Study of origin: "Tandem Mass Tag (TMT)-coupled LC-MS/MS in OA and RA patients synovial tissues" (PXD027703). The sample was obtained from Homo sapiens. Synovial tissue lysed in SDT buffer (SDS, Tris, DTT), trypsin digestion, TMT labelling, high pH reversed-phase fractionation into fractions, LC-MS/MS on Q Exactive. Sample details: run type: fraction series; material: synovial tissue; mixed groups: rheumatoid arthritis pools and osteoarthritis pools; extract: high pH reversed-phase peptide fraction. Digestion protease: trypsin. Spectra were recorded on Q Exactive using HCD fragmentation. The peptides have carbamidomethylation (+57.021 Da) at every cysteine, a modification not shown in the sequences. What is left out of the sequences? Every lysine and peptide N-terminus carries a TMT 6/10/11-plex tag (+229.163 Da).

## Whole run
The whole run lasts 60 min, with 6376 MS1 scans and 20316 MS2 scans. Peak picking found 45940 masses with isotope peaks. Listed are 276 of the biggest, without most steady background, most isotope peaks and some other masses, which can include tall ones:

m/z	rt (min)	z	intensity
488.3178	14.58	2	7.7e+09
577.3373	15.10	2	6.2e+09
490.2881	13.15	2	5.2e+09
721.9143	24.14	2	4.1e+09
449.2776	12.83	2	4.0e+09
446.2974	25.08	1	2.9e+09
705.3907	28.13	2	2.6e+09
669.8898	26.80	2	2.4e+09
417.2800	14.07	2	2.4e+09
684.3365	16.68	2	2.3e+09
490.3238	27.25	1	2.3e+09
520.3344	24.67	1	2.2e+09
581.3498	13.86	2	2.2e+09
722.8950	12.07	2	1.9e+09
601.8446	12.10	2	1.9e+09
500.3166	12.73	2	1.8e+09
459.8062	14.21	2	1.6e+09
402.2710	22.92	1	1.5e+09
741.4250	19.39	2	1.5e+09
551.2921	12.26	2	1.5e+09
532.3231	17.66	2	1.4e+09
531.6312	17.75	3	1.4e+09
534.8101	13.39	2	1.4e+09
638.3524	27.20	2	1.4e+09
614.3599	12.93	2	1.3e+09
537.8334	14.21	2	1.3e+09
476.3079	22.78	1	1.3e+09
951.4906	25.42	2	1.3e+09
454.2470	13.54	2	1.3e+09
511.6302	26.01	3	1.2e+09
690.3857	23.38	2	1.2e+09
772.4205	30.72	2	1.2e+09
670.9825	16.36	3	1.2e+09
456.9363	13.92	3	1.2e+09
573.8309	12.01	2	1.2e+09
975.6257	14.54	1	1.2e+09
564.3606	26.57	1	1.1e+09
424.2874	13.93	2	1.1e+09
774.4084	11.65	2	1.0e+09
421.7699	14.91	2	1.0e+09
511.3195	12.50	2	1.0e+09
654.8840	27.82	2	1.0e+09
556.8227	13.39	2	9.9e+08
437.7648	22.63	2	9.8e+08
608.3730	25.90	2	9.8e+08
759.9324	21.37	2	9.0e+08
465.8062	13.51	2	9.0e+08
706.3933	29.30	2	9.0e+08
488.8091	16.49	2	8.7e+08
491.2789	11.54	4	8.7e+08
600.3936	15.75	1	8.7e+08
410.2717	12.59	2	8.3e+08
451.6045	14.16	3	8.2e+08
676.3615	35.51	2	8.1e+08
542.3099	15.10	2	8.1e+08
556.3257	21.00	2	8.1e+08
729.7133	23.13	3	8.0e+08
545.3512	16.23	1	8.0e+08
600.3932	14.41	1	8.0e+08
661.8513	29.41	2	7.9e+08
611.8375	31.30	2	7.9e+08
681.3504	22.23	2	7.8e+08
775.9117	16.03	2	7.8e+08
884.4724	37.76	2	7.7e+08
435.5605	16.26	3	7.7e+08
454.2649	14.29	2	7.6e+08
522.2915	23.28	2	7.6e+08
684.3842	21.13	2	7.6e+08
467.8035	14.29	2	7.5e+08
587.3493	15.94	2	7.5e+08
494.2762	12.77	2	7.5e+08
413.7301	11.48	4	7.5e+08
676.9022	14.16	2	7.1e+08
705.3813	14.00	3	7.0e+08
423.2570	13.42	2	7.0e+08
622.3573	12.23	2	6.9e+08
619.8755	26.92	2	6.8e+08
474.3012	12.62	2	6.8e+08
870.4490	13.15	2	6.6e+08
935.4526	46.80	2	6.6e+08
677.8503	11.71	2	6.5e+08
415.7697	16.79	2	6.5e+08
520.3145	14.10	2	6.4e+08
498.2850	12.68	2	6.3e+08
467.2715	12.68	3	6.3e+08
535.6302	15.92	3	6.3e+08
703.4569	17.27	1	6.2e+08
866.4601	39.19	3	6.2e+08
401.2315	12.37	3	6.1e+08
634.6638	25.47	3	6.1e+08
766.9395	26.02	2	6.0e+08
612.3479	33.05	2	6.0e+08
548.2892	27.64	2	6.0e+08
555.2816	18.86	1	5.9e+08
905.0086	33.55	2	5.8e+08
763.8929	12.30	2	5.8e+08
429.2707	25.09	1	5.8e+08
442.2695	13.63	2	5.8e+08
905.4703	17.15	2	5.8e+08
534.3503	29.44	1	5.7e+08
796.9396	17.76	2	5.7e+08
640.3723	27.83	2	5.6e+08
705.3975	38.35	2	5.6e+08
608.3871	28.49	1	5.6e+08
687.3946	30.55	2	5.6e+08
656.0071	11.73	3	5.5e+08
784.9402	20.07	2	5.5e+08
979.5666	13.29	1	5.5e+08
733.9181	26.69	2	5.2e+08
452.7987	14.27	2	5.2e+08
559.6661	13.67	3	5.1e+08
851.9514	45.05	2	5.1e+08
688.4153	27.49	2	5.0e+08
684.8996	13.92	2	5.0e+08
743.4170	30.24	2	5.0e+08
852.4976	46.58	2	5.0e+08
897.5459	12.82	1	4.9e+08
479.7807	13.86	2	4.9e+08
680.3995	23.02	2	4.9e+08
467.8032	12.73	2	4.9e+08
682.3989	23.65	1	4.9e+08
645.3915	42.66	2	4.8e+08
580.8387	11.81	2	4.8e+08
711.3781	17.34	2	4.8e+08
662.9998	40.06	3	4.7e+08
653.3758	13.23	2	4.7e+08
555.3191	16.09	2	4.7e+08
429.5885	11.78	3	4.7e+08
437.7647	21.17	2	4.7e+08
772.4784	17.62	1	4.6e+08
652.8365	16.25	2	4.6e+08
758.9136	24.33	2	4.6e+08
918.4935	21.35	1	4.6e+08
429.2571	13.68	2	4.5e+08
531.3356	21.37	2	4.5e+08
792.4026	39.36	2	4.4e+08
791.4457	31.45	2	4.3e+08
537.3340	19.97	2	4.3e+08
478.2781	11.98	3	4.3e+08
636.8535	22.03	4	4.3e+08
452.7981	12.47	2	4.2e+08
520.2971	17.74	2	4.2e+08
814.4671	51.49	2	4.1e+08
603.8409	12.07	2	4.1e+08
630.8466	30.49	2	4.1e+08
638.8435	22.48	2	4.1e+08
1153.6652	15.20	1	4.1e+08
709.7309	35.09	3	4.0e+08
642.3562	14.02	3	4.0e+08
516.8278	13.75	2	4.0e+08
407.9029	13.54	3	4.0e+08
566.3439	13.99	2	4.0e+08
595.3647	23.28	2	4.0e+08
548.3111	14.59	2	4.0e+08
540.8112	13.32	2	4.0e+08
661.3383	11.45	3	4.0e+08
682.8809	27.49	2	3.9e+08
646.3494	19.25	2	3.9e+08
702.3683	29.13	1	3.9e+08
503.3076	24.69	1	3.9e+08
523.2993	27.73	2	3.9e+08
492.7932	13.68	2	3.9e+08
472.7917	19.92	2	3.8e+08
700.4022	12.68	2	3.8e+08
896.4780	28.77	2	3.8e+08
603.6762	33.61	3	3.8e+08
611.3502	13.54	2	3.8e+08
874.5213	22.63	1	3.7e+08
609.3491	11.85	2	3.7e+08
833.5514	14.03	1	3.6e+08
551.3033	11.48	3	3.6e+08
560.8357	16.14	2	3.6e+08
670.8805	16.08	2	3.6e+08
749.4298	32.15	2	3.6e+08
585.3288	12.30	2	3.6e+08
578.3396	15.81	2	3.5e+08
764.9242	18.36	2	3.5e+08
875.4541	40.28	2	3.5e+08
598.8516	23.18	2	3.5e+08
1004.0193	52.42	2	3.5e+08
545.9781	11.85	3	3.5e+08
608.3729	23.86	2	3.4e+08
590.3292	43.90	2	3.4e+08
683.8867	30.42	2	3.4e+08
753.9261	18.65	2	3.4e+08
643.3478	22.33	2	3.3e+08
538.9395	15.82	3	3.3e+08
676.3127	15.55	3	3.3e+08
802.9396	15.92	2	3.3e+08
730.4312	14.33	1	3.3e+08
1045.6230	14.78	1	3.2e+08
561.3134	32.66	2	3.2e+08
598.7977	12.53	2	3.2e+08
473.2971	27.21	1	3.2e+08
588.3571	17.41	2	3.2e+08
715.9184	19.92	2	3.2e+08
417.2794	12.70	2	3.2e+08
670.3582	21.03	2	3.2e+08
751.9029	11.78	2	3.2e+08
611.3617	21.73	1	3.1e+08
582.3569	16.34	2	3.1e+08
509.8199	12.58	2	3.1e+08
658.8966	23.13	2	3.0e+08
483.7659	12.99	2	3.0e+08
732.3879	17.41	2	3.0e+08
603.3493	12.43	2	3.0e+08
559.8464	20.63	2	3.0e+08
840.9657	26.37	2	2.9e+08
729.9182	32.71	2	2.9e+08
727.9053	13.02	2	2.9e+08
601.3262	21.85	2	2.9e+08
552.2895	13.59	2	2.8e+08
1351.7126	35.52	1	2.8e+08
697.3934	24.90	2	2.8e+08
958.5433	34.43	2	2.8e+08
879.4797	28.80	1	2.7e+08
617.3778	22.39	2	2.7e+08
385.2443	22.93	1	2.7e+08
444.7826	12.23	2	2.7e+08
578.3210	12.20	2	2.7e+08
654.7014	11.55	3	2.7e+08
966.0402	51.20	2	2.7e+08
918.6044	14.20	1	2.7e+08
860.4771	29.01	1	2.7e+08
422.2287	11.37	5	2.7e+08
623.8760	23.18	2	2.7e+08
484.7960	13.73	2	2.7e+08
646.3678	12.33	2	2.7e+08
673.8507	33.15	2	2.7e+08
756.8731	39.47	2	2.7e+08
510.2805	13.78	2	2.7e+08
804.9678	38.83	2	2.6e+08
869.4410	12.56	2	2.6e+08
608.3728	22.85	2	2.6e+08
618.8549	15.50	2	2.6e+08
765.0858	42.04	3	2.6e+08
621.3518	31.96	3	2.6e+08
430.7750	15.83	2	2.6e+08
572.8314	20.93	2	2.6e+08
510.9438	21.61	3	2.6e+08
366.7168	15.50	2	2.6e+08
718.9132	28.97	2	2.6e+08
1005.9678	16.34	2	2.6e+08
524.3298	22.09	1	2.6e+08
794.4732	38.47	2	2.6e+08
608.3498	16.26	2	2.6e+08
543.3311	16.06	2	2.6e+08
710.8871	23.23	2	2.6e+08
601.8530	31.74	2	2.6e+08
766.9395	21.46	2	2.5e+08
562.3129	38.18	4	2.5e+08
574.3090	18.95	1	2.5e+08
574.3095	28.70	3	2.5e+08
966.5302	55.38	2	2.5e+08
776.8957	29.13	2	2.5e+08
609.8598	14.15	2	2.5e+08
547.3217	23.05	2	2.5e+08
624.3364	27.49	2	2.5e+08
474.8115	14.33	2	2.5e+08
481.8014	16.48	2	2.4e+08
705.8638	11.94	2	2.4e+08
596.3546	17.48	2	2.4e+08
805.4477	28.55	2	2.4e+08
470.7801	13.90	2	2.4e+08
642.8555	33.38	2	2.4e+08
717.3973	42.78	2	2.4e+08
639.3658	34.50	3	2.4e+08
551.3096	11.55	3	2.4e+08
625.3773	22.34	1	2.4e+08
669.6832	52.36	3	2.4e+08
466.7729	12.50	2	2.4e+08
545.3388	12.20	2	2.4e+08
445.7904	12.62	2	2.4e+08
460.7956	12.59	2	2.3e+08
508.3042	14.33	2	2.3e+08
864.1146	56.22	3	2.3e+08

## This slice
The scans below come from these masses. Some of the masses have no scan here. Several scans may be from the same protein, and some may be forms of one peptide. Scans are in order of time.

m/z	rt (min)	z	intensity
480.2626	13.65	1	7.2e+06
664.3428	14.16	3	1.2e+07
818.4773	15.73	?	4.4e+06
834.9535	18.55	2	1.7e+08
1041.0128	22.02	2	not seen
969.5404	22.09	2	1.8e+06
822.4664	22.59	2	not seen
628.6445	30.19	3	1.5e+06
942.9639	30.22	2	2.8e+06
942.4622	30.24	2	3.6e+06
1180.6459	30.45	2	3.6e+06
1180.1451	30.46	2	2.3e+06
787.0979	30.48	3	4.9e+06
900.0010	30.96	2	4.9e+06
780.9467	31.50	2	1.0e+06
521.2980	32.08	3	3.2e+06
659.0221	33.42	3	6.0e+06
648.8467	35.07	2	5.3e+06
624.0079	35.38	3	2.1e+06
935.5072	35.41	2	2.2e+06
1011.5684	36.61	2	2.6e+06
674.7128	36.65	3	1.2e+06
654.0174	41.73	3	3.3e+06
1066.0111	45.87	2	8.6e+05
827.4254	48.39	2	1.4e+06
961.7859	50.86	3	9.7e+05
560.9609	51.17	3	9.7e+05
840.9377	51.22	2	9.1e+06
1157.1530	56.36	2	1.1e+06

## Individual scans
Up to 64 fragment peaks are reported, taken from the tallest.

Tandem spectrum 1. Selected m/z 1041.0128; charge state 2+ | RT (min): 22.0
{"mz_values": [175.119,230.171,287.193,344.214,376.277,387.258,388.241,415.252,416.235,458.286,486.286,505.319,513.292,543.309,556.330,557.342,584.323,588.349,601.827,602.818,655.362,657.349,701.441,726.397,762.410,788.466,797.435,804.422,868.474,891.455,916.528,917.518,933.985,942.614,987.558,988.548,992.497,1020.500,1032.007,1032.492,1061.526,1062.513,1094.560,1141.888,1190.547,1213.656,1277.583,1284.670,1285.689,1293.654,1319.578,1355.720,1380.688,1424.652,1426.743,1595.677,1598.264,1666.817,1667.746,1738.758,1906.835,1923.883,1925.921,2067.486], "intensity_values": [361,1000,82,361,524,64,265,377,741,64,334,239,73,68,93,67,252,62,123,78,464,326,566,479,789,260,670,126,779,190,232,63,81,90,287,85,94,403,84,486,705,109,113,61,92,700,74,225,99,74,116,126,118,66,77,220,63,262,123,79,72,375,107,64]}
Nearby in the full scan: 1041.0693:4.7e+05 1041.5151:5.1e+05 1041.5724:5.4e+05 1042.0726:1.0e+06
ID: NAAGNFSEPSDSSGAITAR - 0.99
Protein: Titin (TTN, Q8WZ42)
Identified fragments: 175.119: y1 | 230.171: intact tag | 344.214: b1 | 387.258: a2 | 415.252: b2 | 458.286: a3 | 486.286: b3 | 543.309: b4 | 588.349: y6 | 657.349: b5 | 762.410: y8 | 804.422: b6 | 891.455: b7 | 992.497: a8 | 1020.500: b8 | 1032.007: precursor-H2O^2 | 1032.492: precursor-NH3^2 | 1061.526: y11 | 1277.583: y13 | 1424.652: y14

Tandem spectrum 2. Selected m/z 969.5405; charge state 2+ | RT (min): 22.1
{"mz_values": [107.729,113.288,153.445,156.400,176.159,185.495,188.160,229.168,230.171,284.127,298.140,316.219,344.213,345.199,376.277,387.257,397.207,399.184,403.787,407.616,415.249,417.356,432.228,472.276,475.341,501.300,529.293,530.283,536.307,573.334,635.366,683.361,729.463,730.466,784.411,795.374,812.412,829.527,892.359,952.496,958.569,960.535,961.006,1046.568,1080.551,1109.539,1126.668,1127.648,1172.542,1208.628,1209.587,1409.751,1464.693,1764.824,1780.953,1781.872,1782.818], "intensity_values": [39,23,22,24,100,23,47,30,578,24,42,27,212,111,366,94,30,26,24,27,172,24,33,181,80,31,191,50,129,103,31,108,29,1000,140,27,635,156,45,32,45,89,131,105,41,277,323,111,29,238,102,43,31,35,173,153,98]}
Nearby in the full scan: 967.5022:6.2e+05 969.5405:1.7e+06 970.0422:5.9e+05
ID: NAGGPGEPAEVPGTVK - 0.99
Protein: Titin (TTN, Q8WZ42)
Identified fragments: 230.171: intact tag | 284.127: PGE internal | 298.140: EPA internal | 316.219: a1 | 344.213: b1 | 376.277: y1 | 387.257: a2 | 397.207: PAEV internal | 415.249: b2 | 472.276: b3 | 475.341: y2 | 501.300: a4 | 529.293: b4 | 683.361: b6 | 730.466: y5 | 784.411: a7 | 795.374: b7-NH3 | 812.412: b7 | 829.527: y6 | 958.569: y7 | 960.535: precursor-H2O^2 | 1109.539: b10 | 1126.668: y9 | 1208.628: b11

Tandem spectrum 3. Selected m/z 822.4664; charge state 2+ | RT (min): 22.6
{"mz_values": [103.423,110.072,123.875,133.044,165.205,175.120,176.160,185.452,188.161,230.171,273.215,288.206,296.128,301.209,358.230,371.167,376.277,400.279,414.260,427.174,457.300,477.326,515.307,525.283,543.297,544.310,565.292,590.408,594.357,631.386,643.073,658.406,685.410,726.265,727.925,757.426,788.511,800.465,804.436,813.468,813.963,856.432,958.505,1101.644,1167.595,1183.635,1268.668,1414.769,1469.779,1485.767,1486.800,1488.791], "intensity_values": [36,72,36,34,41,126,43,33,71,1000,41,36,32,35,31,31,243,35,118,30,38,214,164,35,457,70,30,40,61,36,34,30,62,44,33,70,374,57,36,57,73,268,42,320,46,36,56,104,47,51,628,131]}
ID: PSEPSEPTITK - 0.99
Protein: Titin (TTN, Q8WZ42)
Identified fragments: 230.171: intact tag | 376.277: y1 | 414.260: b2 | 477.326: y2 | 515.307: a3 | 525.283: b3-H2O | 543.297: b3 | 590.408: y3 | 788.511: y5 | 813.468: precursor-H2O^2 | 813.963: precursor-NH3^2 | 856.432: b6 | 1101.644: y8 | 1167.595: b9 | 1268.668: b10

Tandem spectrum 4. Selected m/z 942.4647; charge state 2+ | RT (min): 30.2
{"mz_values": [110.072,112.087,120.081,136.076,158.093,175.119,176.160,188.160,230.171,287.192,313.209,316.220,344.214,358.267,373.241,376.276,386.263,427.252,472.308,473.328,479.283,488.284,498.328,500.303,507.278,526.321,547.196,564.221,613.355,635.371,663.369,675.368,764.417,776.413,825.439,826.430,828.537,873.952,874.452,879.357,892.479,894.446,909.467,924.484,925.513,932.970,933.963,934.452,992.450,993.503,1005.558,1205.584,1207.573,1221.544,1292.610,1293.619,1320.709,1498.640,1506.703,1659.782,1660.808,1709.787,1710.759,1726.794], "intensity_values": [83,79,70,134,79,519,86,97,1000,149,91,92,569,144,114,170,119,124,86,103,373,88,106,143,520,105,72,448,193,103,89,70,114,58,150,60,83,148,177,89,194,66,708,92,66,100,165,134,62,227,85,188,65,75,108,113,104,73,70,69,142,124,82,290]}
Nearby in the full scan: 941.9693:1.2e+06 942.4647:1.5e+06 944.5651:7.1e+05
ID: GVNYTQLSIDNCDR - 0.99
Protein: Titin (TTN, Q8WZ42)
Identified fragments: 112.087: Imm-R-NH3 | 136.076: Imm-Y | 158.093: y1-NH3 | 175.119: y1 | 230.171: intact tag | 287.192: b1 | 358.267: a2 | 386.263: b2 | 472.308: a3 | 500.303: b3 | 547.196: y4-NH3 | 564.221: y4 | 635.371: a4 | 663.369: b4 | 764.417: b5 | 874.452: b6-H2O | 879.357: y7 | 892.479: b6 | 933.963: precursor-NH3^2 | 992.450: y8 | 1005.558: b7 | 1221.544: y10 | 1320.709: b10 | 1498.640: y12 | 1709.787: b13

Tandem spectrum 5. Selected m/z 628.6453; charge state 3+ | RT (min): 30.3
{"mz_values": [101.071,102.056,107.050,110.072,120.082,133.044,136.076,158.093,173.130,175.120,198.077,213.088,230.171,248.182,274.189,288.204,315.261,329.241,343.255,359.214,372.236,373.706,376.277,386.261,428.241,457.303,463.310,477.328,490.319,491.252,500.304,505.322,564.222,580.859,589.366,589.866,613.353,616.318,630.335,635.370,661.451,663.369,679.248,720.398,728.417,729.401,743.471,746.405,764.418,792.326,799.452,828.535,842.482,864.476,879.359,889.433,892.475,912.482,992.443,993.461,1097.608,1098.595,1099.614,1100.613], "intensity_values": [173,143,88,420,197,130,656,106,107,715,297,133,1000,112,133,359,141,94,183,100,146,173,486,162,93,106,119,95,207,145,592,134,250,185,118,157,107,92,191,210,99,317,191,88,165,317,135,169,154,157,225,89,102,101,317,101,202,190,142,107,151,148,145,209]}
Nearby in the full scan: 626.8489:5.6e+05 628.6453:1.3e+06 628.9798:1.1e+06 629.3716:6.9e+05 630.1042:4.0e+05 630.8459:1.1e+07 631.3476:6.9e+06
The same neutral mass as scan 4, at another charge and at about the same time. Shared peaks include scan 4's b3, b4, b5, b6, y1, y4, y7 and y8.
ID: GVNYTQLSIDNCDR - 0.99
Protein: Titin (TTN, Q8WZ42)
Identified fragments: 101.071: Imm-Q | 133.044: Imm-C(cam) | 136.076: Imm-Y | 158.093: y1-NH3 | 175.120: y1 | 230.171: intact tag | 386.261: b2 | 500.304: b3 | 564.222: y4 | 635.370: a4 | 663.369: b4 | 679.248: y5 | 746.405: b5-H2O | 764.418: b5 | 792.326: y6 | 864.476: a6 | 879.359: y7 | 892.475: b6 | 992.443: y8

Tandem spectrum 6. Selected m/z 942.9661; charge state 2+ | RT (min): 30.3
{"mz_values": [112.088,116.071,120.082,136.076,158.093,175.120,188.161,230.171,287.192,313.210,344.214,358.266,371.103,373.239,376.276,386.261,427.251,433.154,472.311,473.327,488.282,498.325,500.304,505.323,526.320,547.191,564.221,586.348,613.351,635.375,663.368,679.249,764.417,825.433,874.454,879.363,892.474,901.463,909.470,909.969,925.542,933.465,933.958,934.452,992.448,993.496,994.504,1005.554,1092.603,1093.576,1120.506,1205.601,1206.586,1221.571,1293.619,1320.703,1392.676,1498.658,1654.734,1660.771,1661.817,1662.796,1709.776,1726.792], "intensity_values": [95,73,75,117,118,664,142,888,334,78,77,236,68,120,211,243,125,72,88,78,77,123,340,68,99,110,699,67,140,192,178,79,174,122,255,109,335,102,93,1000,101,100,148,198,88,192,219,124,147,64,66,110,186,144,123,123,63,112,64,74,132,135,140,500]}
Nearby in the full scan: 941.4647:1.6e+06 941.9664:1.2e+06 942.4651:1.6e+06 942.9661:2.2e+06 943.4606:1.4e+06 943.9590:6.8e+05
ID: GVNYTQLSIDNCDR via the M+1 peak - 0.99
Protein: Titin (TTN, Q8WZ42)
Identified fragments: 112.088: Imm-R-NH3 | 136.076: Imm-Y | 158.093: y1-NH3 | 175.120: y1 | 230.171: intact tag | 287.192: b1 | 358.266: a2 | 386.261: b2 | 433.154: y3-NH3 | 472.311: a3 | 500.304: b3 | 547.191: y4-NH3 | 564.221: y4 | 635.375: a4 | 663.368: b4 | 679.249: y5 | 764.417: b5 | 879.363: y7 | 892.474: b6 | 933.465: precursor-H2O^2 | 992.448: y8 | 1005.554: b7 | 1120.506: y9 | 1320.703: b10 | 1498.658: y12

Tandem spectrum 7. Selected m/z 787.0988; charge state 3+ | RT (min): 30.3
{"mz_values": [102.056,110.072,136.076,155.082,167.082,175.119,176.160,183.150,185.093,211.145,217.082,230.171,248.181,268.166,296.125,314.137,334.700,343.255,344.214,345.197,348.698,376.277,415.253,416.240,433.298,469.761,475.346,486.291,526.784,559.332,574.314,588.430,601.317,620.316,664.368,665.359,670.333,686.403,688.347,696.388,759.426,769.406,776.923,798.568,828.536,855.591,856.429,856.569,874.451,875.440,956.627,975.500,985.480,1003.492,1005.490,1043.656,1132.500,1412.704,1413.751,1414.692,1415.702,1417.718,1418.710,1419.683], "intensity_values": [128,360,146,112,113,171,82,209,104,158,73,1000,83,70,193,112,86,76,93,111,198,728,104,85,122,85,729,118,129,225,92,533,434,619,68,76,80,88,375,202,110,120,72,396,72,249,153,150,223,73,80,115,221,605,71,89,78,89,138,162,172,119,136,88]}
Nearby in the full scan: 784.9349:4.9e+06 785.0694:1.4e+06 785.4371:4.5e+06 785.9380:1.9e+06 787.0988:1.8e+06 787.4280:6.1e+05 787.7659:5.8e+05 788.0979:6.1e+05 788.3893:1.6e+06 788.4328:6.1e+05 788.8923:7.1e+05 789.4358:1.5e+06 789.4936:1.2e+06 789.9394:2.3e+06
ID: NAADSVSEPSESTGPIIVK - 0.99
Protein: Titin (TTN, Q8WZ42)
Identified fragments: 102.056: Imm-E | 155.082: GP internal | 167.082: PS-H2O internal | 183.150: PI-CO internal | 185.093: PS internal | 211.145: PI internal | 217.082: SE internal | 230.171: intact tag | 268.166: GPI internal | 296.125: SEP-H2O internal | 314.137: SEP internal | 344.214: b1 | 376.277: y1 | 415.253: b2 | 475.346: y2 | 486.291: b3 | 588.430: y3 | 601.317: b4 | 670.333: b5-H2O | 688.347: b5 | 769.406: b6-H2O | 798.568: y5 | 855.591: y6 | 874.451: b7 | 975.500: a8 | 985.480: b8-H2O | 1003.492: b8

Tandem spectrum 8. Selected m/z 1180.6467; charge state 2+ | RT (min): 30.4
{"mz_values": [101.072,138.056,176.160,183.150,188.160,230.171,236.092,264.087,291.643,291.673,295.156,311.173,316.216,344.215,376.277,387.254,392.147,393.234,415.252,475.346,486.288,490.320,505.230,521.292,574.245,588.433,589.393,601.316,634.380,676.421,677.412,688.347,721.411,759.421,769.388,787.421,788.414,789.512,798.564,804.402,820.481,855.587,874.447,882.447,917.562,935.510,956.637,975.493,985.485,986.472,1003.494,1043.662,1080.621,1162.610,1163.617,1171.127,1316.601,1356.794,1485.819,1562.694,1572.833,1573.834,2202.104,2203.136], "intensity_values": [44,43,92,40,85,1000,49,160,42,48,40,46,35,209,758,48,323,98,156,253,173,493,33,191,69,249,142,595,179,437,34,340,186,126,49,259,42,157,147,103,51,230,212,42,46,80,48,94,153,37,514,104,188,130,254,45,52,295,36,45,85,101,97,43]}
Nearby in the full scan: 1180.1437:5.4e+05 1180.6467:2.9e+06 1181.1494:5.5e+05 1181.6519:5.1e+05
ID: NAADSVSEPSESTGPIIVK via the M+1 peak - 0.99
Protein: Titin (TTN, Q8WZ42)
Identified fragments: 230.171: intact tag | 316.216: a1 | 344.215: b1 | 376.277: y1 | 387.254: a2 | 415.252: b2 | 475.346: y2 | 486.288: b3 | 588.433: y3 | 601.316: b4 | 688.347: b5 | 759.421: a6 | 787.421: b6 | 798.564: y5 | 855.587: y6 | 874.447: b7 | 956.637: y7 | 975.493: a8 | 985.485: b8-H2O | 986.472: b8-NH3 | 1003.494: b8 | 1043.662: y8 | 1171.127: precursor-H2O^2 | 1356.794: y11

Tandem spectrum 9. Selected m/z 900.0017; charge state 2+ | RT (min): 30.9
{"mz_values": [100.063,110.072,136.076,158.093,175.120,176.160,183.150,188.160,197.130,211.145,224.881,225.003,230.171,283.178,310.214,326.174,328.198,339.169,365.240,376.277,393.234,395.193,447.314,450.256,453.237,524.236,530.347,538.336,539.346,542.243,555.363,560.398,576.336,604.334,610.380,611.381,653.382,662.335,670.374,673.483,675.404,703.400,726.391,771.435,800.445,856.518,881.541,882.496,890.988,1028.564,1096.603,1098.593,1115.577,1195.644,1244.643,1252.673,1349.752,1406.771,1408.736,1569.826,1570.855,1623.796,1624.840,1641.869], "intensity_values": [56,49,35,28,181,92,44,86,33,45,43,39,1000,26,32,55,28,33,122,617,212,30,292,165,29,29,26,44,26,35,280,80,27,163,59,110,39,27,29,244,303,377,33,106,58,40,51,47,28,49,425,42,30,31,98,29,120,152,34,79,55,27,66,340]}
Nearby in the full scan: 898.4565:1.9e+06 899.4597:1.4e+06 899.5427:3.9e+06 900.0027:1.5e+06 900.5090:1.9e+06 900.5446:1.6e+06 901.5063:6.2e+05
ID: YGPGVPVESEPIVAR - 0.99
Protein: Titin (TTN, Q8WZ42)
Identified fragments: 136.076: Imm-Y | 158.093: y1-NH3 | 175.120: y1 | 230.171: intact tag | 310.214: PIV internal | 326.174: PVE internal | 328.198: y3-NH3 | 365.240: a1 | 393.234: b1 | 450.256: b2 | 538.336: y5-NH3 | 542.243: PVESE internal | 555.363: y5 | 576.336: a4 | 604.334: b4 | 675.404: a5 | 703.400: b5 | 771.435: y7 | 800.445: b6 | 890.988: precursor-H2O^2 | 1028.564: b8 | 1096.603: y10 | 1244.643: b10 | 1252.673: y12 | 1349.752: y13 | 1406.771: y14

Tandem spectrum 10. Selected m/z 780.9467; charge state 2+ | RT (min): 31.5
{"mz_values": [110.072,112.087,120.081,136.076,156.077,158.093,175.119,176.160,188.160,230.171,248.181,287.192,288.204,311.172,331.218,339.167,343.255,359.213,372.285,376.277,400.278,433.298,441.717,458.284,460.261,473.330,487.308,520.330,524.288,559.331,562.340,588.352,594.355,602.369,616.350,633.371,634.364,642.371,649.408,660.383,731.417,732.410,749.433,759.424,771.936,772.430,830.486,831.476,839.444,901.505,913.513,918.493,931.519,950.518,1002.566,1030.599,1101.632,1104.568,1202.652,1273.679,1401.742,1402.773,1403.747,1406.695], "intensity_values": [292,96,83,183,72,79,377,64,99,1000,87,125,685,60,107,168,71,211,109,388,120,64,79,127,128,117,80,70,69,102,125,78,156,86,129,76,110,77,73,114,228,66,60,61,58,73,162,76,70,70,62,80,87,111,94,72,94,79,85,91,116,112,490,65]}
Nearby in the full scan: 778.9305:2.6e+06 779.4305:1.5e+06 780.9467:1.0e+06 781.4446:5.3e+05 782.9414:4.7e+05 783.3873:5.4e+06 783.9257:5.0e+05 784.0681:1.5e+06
ID: ETVTAVTVQDLR - 0.99
Protein: Titin (TTN, Q8WZ42)
Identified fragments: 112.087: Imm-R-NH3 | 158.093: y1-NH3 | 175.119: y1 | 230.171: intact tag | 288.204: y2 | 331.218: a1 | 359.213: b1 | 460.261: b2 | 559.331: b3 | 642.371: b4-H2O | 660.383: b4 | 731.417: b5 | 771.936: precursor-H2O^2 | 772.430: precursor-NH3^2 | 830.486: b6 | 901.505: y8 | 913.513: b7-H2O | 931.519: b7 | 1002.566: y9 | 1030.599: b8 | 1101.632: y10 | 1273.679: b10

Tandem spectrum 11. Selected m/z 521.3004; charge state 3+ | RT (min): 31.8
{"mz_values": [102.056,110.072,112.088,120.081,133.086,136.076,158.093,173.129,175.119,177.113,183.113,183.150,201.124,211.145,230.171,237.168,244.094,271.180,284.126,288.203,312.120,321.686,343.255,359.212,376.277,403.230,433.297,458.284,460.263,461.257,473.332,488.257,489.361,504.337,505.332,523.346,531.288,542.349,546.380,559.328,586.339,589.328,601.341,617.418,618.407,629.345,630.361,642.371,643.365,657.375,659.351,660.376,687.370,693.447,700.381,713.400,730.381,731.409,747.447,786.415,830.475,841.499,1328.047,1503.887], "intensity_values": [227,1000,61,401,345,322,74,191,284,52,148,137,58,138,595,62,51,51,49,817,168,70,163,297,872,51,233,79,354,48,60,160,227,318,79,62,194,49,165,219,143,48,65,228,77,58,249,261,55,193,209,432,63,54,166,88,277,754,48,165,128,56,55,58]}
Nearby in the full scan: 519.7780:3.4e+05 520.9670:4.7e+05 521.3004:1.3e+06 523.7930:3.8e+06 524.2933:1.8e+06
ID: ETVTAVTVQDLR via the M+1 peak - 0.99
Protein: Titin (TTN, Q8WZ42)
Identified fragments: 102.056: Imm-E | 112.088: Imm-R-NH3 | 158.093: y1-NH3 | 175.119: y1 | 230.171: intact tag | 271.180: y2-NH3 | 288.203: y2 | 359.212: b1 | 403.230: y3 | 460.263: b2 | 531.288: y4 | 559.328: b3 | 630.361: y5 | 642.371: b4-H2O | 660.376: b4 | 713.400: b5-H2O | 731.409: b5 | 830.475: b6

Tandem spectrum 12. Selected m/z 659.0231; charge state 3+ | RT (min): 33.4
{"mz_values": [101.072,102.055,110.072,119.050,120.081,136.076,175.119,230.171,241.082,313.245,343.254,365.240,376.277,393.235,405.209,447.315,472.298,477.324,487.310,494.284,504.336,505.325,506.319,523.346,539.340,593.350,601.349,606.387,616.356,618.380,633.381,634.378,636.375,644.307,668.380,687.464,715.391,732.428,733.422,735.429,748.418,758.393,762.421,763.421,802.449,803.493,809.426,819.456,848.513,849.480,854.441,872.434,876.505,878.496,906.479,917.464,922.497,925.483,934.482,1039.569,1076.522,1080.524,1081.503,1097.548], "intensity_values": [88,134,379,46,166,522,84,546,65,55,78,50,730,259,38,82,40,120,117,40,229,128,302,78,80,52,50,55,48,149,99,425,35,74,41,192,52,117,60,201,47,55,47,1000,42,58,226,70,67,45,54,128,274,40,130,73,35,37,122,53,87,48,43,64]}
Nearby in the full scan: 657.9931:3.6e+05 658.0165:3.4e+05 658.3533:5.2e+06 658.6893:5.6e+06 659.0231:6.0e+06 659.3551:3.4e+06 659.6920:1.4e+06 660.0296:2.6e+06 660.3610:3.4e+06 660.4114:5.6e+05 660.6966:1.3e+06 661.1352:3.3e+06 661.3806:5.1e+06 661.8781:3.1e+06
ID: YTVTDLQAGEEYK - 0.99
Protein: Titin (TTN, Q8WZ42)
Identified fragments: 101.072: Imm-Q | 102.055: Imm-E | 136.076: Imm-Y | 230.171: intact tag | 365.240: a1 | 376.277: y1 | 393.235: b1 | 494.284: b2 | 539.340: y2 | 593.350: b3 | 668.380: y3 | 809.426: b5 | 854.441: y5 | 925.483: y6

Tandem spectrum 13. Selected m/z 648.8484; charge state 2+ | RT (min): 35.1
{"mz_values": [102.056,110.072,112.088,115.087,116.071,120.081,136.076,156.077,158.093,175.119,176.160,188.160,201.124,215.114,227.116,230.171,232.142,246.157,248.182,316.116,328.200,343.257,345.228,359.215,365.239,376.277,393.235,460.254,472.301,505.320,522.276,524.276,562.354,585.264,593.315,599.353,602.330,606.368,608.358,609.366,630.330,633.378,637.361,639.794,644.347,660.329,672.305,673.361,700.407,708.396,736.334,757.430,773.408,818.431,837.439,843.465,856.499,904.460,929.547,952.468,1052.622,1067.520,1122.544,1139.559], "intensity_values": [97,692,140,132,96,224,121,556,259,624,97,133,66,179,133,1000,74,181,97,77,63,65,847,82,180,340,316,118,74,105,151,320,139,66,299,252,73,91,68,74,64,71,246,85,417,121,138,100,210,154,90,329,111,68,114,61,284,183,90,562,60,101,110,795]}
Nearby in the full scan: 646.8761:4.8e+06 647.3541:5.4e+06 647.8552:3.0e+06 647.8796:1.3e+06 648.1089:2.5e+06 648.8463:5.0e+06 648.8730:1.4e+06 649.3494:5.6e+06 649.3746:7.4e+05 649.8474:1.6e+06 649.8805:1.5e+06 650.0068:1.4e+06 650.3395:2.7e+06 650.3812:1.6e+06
ID: YMIAEDLGR - 0.99
Protein: Titin (TTN, Q8WZ42)
Identified fragments: 102.056: Imm-E | 112.088: Imm-R-NH3 | 136.076: Imm-Y | 158.093: y1-NH3 | 175.119: y1 | 215.114: y2-NH3 | 230.171: intact tag | 232.142: y2 | 316.116: AED internal | 328.200: y3-NH3 | 345.228: y3 | 365.239: a1 | 393.235: b1 | 460.254: y4 | 524.276: b2 | 609.366: a3 | 637.361: b3 | 660.329: y6 | 708.396: b4 | 837.439: b5 | 904.460: y8 | 952.468: b6

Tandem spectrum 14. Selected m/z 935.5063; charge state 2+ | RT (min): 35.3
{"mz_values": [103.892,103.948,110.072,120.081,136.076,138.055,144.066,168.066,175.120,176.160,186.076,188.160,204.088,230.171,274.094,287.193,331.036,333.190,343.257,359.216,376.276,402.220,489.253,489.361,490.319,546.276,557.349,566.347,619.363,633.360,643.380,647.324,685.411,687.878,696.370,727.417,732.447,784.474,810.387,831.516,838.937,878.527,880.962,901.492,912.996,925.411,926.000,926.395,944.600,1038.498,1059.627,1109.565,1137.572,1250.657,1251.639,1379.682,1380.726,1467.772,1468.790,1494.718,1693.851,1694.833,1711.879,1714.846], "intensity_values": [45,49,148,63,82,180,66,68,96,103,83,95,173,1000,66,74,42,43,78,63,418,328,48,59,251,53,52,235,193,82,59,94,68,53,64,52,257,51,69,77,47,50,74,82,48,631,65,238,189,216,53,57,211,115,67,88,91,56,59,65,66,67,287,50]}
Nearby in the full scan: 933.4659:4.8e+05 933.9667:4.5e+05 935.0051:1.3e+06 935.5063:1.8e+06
ID: GDSGTYDLVLENK via the M+1 peak - 0.99
Protein: Titin (TTN, Q8WZ42)
Identified fragments: 136.076: Imm-Y | 230.171: intact tag | 287.193: b1 | 376.276: y1 | 402.220: b2 | 489.253: b3 | 490.319: y2 | 546.276: b4 | 619.363: y3 | 647.324: b5 | 732.447: y4 | 810.387: b6 | 831.516: y5 | 925.411: b7 | 926.000: precursor-H2O^2 | 944.600: y6 | 1038.498: b8 | 1059.627: y7 | 1109.565: a9 | 1137.572: b9 | 1250.657: b10 | 1379.682: b11

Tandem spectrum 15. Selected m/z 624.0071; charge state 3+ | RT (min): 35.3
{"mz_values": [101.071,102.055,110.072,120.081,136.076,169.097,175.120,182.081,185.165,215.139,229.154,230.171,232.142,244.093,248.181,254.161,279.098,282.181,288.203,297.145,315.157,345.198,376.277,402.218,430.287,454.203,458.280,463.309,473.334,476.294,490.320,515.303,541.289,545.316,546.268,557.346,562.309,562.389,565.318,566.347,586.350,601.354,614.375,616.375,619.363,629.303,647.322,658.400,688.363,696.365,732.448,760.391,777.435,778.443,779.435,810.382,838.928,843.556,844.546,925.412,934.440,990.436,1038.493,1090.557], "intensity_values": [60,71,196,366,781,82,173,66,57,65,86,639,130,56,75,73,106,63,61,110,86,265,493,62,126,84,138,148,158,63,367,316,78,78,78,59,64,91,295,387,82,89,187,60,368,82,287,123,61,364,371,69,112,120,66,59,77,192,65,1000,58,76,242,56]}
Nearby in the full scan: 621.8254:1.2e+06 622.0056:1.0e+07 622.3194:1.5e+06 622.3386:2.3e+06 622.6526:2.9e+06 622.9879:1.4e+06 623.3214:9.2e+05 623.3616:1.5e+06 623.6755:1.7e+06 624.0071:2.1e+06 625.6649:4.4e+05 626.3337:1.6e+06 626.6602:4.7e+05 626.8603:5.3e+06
ID: GDSGTYDLVLENK via the M+1 peak - 0.98
Protein: Titin (TTN, Q8WZ42)
Identified fragments: 102.055: Imm-E | 136.076: Imm-Y | 230.171: intact tag | 376.277: y1 | 402.218: b2 | 490.320: y2 | 546.268: b4 | 601.354: y3-H2O | 619.363: y3 | 629.303: b5-H2O | 647.322: b5 | 732.448: y4 | 810.382: b6 | 925.412: b7 | 1038.493: b8

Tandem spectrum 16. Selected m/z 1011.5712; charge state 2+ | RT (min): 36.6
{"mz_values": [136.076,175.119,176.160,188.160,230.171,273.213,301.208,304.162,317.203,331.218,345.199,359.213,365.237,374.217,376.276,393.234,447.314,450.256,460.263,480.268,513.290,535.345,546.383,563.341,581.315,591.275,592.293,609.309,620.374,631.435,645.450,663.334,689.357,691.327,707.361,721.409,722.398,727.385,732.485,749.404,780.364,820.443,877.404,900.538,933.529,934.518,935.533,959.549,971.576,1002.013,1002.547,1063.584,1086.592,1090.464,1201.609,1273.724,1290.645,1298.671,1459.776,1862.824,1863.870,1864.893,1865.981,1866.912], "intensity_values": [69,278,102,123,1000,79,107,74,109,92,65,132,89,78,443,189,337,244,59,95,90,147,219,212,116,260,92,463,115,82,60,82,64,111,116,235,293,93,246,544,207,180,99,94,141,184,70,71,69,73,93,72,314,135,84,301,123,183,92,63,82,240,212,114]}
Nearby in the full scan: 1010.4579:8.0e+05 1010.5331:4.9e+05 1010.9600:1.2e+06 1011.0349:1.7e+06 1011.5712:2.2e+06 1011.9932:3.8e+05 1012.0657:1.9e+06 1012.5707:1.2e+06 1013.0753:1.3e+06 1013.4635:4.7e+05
ID: YGIGEPLESDSVVAK - 0.90
Protein: Titin (TTN, Q8WZ42)
Identified fragments: 136.076: Imm-Y | 230.171: intact tag | 365.237: a1 | 376.276: y1 | 393.234: b1 | 447.314: y2 | 450.256: b2 | 535.345: a3 | 546.383: y3 | 563.341: b3 | 645.450: y4 | 721.409: a5 | 732.485: y5 | 749.404: b5 | 959.549: b7 | 1063.584: y8 | 1273.724: y10 | 1290.645: b10 | 1459.776: y12

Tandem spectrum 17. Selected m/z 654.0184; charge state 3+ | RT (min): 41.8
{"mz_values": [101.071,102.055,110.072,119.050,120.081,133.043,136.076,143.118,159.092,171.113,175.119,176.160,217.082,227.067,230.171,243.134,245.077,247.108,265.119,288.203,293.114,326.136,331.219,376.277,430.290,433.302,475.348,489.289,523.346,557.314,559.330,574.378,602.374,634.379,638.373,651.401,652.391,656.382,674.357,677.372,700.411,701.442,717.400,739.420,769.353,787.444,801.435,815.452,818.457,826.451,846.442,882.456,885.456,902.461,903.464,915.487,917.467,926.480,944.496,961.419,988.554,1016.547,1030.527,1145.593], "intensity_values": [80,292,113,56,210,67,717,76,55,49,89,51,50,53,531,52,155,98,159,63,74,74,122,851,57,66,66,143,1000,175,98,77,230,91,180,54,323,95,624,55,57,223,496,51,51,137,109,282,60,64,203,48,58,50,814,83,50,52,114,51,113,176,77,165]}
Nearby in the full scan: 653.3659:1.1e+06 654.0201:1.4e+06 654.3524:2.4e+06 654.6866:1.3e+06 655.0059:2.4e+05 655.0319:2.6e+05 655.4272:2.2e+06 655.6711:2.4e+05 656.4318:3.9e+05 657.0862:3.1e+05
ID: TTGLDEGLEYEFK - 0.99
Protein: Titin (TTN, Q8WZ42)
Identified fragments: 102.055: Imm-E | 120.081: Imm-F | 136.076: Imm-Y | 143.118: GL-CO internal | 171.113: GL internal | 217.082: DE-CO internal | 227.067: DE-H2O internal | 230.171: intact tag | 243.134: LE internal | 245.077: DE internal | 265.119: EY-CO internal | 293.114: EY internal | 331.219: b1 | 376.277: y1 | 489.289: b3 | 523.346: y2 | 574.378: a4 | 602.374: b4 | 634.379: y3-H2O | 652.391: y3 | 717.400: b5 | 815.452: y4 | 846.442: b6 | 885.456: b7-H2O | 903.464: b7 | 926.480: y5-H2O | 944.496: y5 | 988.554: a8 | 1016.547: b8 | 1145.593: b9
Probable second peptide in the scan: SLEDLQDEYDFK, charge 3, m/z 654.01; its peaks: 430.290: b2 | 559.330: b3 | 638.373: y3 | 674.357: b4 | 787.444: b5 | 801.435: y4 | 1030.527: b7

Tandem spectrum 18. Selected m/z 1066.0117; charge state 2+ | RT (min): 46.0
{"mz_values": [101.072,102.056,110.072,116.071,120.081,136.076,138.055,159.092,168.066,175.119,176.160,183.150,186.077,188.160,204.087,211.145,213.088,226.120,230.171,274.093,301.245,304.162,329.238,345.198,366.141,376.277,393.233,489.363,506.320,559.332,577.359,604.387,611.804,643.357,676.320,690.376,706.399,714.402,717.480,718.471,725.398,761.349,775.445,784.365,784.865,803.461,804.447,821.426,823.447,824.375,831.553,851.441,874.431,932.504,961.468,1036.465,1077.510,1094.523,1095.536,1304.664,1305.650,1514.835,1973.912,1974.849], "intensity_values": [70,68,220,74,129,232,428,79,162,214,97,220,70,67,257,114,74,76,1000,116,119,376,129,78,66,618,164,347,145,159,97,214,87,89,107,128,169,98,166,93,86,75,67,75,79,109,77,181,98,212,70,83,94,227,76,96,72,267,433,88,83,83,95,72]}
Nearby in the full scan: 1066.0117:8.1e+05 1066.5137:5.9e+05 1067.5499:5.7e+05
ID: VTEMLEYPDYELDER - 0.99
Protein: Titin (TTN, Q8WZ42)
Identified fragments: 102.056: Imm-E | 136.076: Imm-Y | 175.119: y1 | 230.171: intact tag | 301.245: a1 | 304.162: y2 | 329.238: b1 | 559.332: b3 | 690.376: b4 | 803.461: b5 | 824.375: y6 | 932.504: b6 | 1036.465: y8

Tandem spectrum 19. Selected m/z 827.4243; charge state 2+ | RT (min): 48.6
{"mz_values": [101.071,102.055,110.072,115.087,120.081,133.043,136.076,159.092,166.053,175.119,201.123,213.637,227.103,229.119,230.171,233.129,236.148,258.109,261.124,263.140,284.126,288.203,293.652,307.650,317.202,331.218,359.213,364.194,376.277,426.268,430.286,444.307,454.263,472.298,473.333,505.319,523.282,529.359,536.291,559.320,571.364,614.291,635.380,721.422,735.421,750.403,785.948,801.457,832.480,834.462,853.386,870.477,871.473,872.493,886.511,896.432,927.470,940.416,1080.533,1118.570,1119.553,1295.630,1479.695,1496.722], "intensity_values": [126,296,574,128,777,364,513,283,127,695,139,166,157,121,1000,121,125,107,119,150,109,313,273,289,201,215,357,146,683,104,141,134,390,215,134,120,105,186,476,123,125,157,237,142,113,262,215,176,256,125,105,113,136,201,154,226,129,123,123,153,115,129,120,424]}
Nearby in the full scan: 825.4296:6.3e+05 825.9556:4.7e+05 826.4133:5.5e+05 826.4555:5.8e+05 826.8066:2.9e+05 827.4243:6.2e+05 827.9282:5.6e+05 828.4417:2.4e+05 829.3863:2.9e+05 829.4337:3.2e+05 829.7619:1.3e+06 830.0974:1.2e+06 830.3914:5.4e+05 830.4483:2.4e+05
ID: EISIEAMDFVDR - 0.99
Protein: Titin (TTN, Q8WZ42)
Identified fragments: 102.055: Imm-E | 120.081: Imm-F | 175.119: y1 | 230.171: intact tag | 331.218: a1 | 359.213: b1 | 444.307: a2 | 472.298: b2 | 801.457: b5 | 853.386: y7 | 872.493: b6 | 1118.570: b8 | 1295.630: y11

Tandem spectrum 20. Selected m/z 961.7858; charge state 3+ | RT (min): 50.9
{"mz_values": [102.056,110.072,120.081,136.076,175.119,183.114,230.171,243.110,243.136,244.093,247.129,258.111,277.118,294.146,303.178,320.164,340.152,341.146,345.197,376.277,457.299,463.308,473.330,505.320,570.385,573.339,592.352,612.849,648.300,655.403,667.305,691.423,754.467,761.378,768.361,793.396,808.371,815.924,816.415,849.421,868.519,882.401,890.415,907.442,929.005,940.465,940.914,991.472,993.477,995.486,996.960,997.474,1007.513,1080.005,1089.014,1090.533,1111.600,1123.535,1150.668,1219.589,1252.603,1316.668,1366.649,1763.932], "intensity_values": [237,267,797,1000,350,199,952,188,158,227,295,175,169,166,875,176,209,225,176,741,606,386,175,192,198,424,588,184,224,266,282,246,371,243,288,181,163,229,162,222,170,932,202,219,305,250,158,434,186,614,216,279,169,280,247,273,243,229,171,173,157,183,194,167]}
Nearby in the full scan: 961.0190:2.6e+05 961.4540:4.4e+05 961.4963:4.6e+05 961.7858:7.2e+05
ID: CNYTNIQETYFEVTELTEDQR via the M+1 peak - 0.99
Protein: Titin (TTN, Q8WZ42)
Identified fragments: 102.056: Imm-E | 120.081: Imm-F | 136.076: Imm-Y | 175.119: y1 | 230.171: intact tag | 303.178: y2 | 648.300: y5 | 667.305: b3 | 761.378: y6 | 768.361: b4 | 882.401: b5 | 890.415: y7 | 991.472: y8 | 995.486: b6 | 1090.533: y9 | 1123.535: b7 | 1219.589: y10 | 1252.603: b8 | 1366.649: y11

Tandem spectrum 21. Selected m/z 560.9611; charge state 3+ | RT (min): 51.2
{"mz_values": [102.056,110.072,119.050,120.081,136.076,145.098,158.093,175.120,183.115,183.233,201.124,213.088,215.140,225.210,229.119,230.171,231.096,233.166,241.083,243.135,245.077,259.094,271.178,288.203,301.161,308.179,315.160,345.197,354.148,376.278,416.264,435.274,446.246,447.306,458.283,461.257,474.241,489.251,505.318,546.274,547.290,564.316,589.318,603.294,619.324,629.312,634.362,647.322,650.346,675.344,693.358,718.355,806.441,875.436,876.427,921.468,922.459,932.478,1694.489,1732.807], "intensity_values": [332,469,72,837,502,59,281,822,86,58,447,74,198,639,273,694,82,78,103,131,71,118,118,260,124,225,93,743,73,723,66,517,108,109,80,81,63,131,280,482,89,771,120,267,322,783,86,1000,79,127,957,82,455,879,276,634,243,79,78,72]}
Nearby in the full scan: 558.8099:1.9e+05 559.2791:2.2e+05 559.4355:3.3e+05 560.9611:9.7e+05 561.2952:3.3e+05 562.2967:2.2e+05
ID: N[Deamidated]GSGTLDLEEFLR - 0.99
Protein: Calcyphosin (CAPS, Q13938)
Identified fragments: 102.056: Imm-E | 120.081: Imm-F | 158.093: y1-NH3 | 175.120: y1 | 201.124: LD-CO internal | 215.140: TL internal | 229.119: LD internal | 230.171: intact tag | 231.096: EE-CO internal | 241.083: EE-H2O internal | 243.135: LE internal | 259.094: EE internal | 271.178: y2-NH3 | 288.203: y2 | 345.197: b1 | 435.274: y3 | 461.257: a3 | 489.251: b3 | 546.274: b4 | 547.290: y4-NH3 | 564.316: y4 | 619.324: a5 | 629.312: b5-H2O | 647.322: b5 | 675.344: y5-H2O | 693.358: y5 | 806.441: y6 | 875.436: b7 | 921.468: y7

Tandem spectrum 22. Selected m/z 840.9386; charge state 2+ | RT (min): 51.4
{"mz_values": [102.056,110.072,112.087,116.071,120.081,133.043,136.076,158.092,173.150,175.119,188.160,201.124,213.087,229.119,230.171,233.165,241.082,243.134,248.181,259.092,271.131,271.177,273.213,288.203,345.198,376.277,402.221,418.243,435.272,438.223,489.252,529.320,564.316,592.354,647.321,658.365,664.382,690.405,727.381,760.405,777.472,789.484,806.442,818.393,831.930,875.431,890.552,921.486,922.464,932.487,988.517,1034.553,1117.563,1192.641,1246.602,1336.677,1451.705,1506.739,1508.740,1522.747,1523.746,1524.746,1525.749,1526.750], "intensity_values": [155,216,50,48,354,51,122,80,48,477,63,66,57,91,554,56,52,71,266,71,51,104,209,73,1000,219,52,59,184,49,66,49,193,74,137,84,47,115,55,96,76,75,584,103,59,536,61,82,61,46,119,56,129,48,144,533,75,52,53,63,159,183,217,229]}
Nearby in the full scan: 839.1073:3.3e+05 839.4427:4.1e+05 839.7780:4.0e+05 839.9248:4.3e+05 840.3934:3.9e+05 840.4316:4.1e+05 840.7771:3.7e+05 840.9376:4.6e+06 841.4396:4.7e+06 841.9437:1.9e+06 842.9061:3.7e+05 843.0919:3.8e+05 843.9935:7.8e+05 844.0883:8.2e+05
The same neutral mass as scan 21, at another charge and at about the same time. The peaks in common include scan 21's b3, b5, b7, y1, y2, y3, y4 and y6.
ID: N[Deamidated]GSGTLDLEEFLR - 0.99
Protein: Calcyphosin (CAPS, Q13938)
Identified fragments: 102.056: Imm-E | 112.087: Imm-R-NH3 | 120.081: Imm-F | 158.092: y1-NH3 | 175.119: y1 | 201.124: LD-CO internal | 229.119: LD internal | 230.171: intact tag | 241.082: EE-H2O internal | 243.134: LE internal | 259.092: EE internal | 271.177: y2-NH3 | 288.203: y2 | 345.198: b1 | 402.221: b2 | 418.243: y3-NH3 | 435.272: y3 | 489.252: b3 | 564.316: y4 | 647.321: b5 | 760.405: b6 | 806.442: y6 | 831.930: precursor-H2O^2 | 875.431: b7 | 988.517: b8 | 1034.553: y8 | 1117.563: b9 | 1246.602: b10 | 1336.677: y12

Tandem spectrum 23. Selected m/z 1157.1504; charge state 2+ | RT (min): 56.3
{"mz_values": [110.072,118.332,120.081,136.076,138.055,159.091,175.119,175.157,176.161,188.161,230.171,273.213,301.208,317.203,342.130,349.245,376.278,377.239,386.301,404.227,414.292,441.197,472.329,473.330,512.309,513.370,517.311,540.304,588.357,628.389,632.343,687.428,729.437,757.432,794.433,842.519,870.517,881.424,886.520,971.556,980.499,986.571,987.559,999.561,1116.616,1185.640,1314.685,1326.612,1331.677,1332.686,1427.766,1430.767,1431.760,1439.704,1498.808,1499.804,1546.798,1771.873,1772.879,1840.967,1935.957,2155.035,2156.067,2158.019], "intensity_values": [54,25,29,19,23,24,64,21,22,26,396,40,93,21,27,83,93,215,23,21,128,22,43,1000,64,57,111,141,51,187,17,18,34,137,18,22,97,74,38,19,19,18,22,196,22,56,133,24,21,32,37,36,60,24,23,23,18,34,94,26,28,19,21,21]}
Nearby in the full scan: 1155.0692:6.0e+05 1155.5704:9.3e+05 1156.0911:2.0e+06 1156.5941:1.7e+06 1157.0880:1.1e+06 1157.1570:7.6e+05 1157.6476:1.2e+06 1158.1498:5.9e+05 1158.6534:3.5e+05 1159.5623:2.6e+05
ID: ALVDELEWEIAQVDPK - 0.90
Protein: Protein canopy homolog 2 (CNPY2, Q9Y2B0)
Identified fragments: 159.091: Imm-W | 230.171: intact tag | 273.213: a1 | 301.208: b1 | 376.278: y1 | 386.301: a2 | 414.292: b2 | 473.330: y2 | 588.357: y3 | 628.389: b4 | 687.428: y4 | 729.437: a5 | 757.432: b5 | 842.519: a6 | 870.517: b6 | 886.520: y6 | 999.561: b7 | 1185.640: b8 | 1314.685: b9 | 1427.766: b10 | 1498.808: b11 | 1499.804: b11 iso1 | 1840.967: b14

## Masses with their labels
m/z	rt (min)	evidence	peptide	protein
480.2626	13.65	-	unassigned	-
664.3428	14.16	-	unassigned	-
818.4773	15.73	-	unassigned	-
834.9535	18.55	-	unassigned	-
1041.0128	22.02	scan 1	NAAGNFSEPSDSSGAITAR	TTN
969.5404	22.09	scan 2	NAGGPGEPAEVPGTVK	TTN
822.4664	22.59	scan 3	PSEPSEPTITK	TTN
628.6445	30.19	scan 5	GVNYTQLSIDNCDR	TTN
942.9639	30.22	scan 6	GVNYTQLSIDNCDR via the M+1 peak	TTN
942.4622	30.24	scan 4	GVNYTQLSIDNCDR	TTN
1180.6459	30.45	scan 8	NAADSVSEPSESTGPIIVK via the M+1 peak	TTN
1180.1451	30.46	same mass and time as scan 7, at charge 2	NAADSVSEPSESTGPIIVK	TTN
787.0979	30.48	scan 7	NAADSVSEPSESTGPIIVK	TTN
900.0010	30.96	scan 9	YGPGVPVESEPIVAR	TTN
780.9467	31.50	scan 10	ETVTAVTVQDLR	TTN
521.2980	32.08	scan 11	ETVTAVTVQDLR via the M+1 peak	TTN
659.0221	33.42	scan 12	YTVTDLQAGEEYK	TTN
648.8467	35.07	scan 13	YMIAEDLGR	TTN
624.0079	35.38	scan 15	GDSGTYDLVLENK via the M+1 peak	TTN
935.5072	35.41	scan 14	GDSGTYDLVLENK via the M+1 peak	TTN
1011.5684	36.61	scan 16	YGIGEPLESDSVVAK	TTN
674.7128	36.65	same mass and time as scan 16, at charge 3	YGIGEPLESDSVVAK	TTN
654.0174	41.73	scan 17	TTGLDEGLEYEFK	TTN
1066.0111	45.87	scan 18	VTEMLEYPDYELDER	TTN
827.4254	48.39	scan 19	EISIEAMDFVDR	TTN
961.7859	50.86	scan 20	CNYTNIQETYFEVTELTEDQR via the M+1 peak	TTN
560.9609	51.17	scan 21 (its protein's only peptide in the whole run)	N[Deamidated]GSGTLDLEEFLR	CAPS (rests on one peptide)
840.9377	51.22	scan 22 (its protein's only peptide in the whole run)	N[Deamidated]GSGTLDLEEFLR	CAPS (rests on one peptide)
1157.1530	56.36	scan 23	ALVDELEWEIAQVDPK	CNPY2

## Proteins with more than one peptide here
- Scans 1, 2, 3, 4, 5, 6, 7, 8, 9, 10, 11, 12, 13, 14, 15, 16, 17, 18, 19 and 20: 15 peptides of Titin (TTN, Q8WZ42). These scans cover residues 25001-25014, 25493-25505, 25608-25626, 26661-26681, 26690-26708, 27973-27987, 29240-29252, 30147-30161, 30649-30660, 31038-31068, 31127-31139, 32132-32142, 32178-32186 and 32400-32411 of its 34350 residues.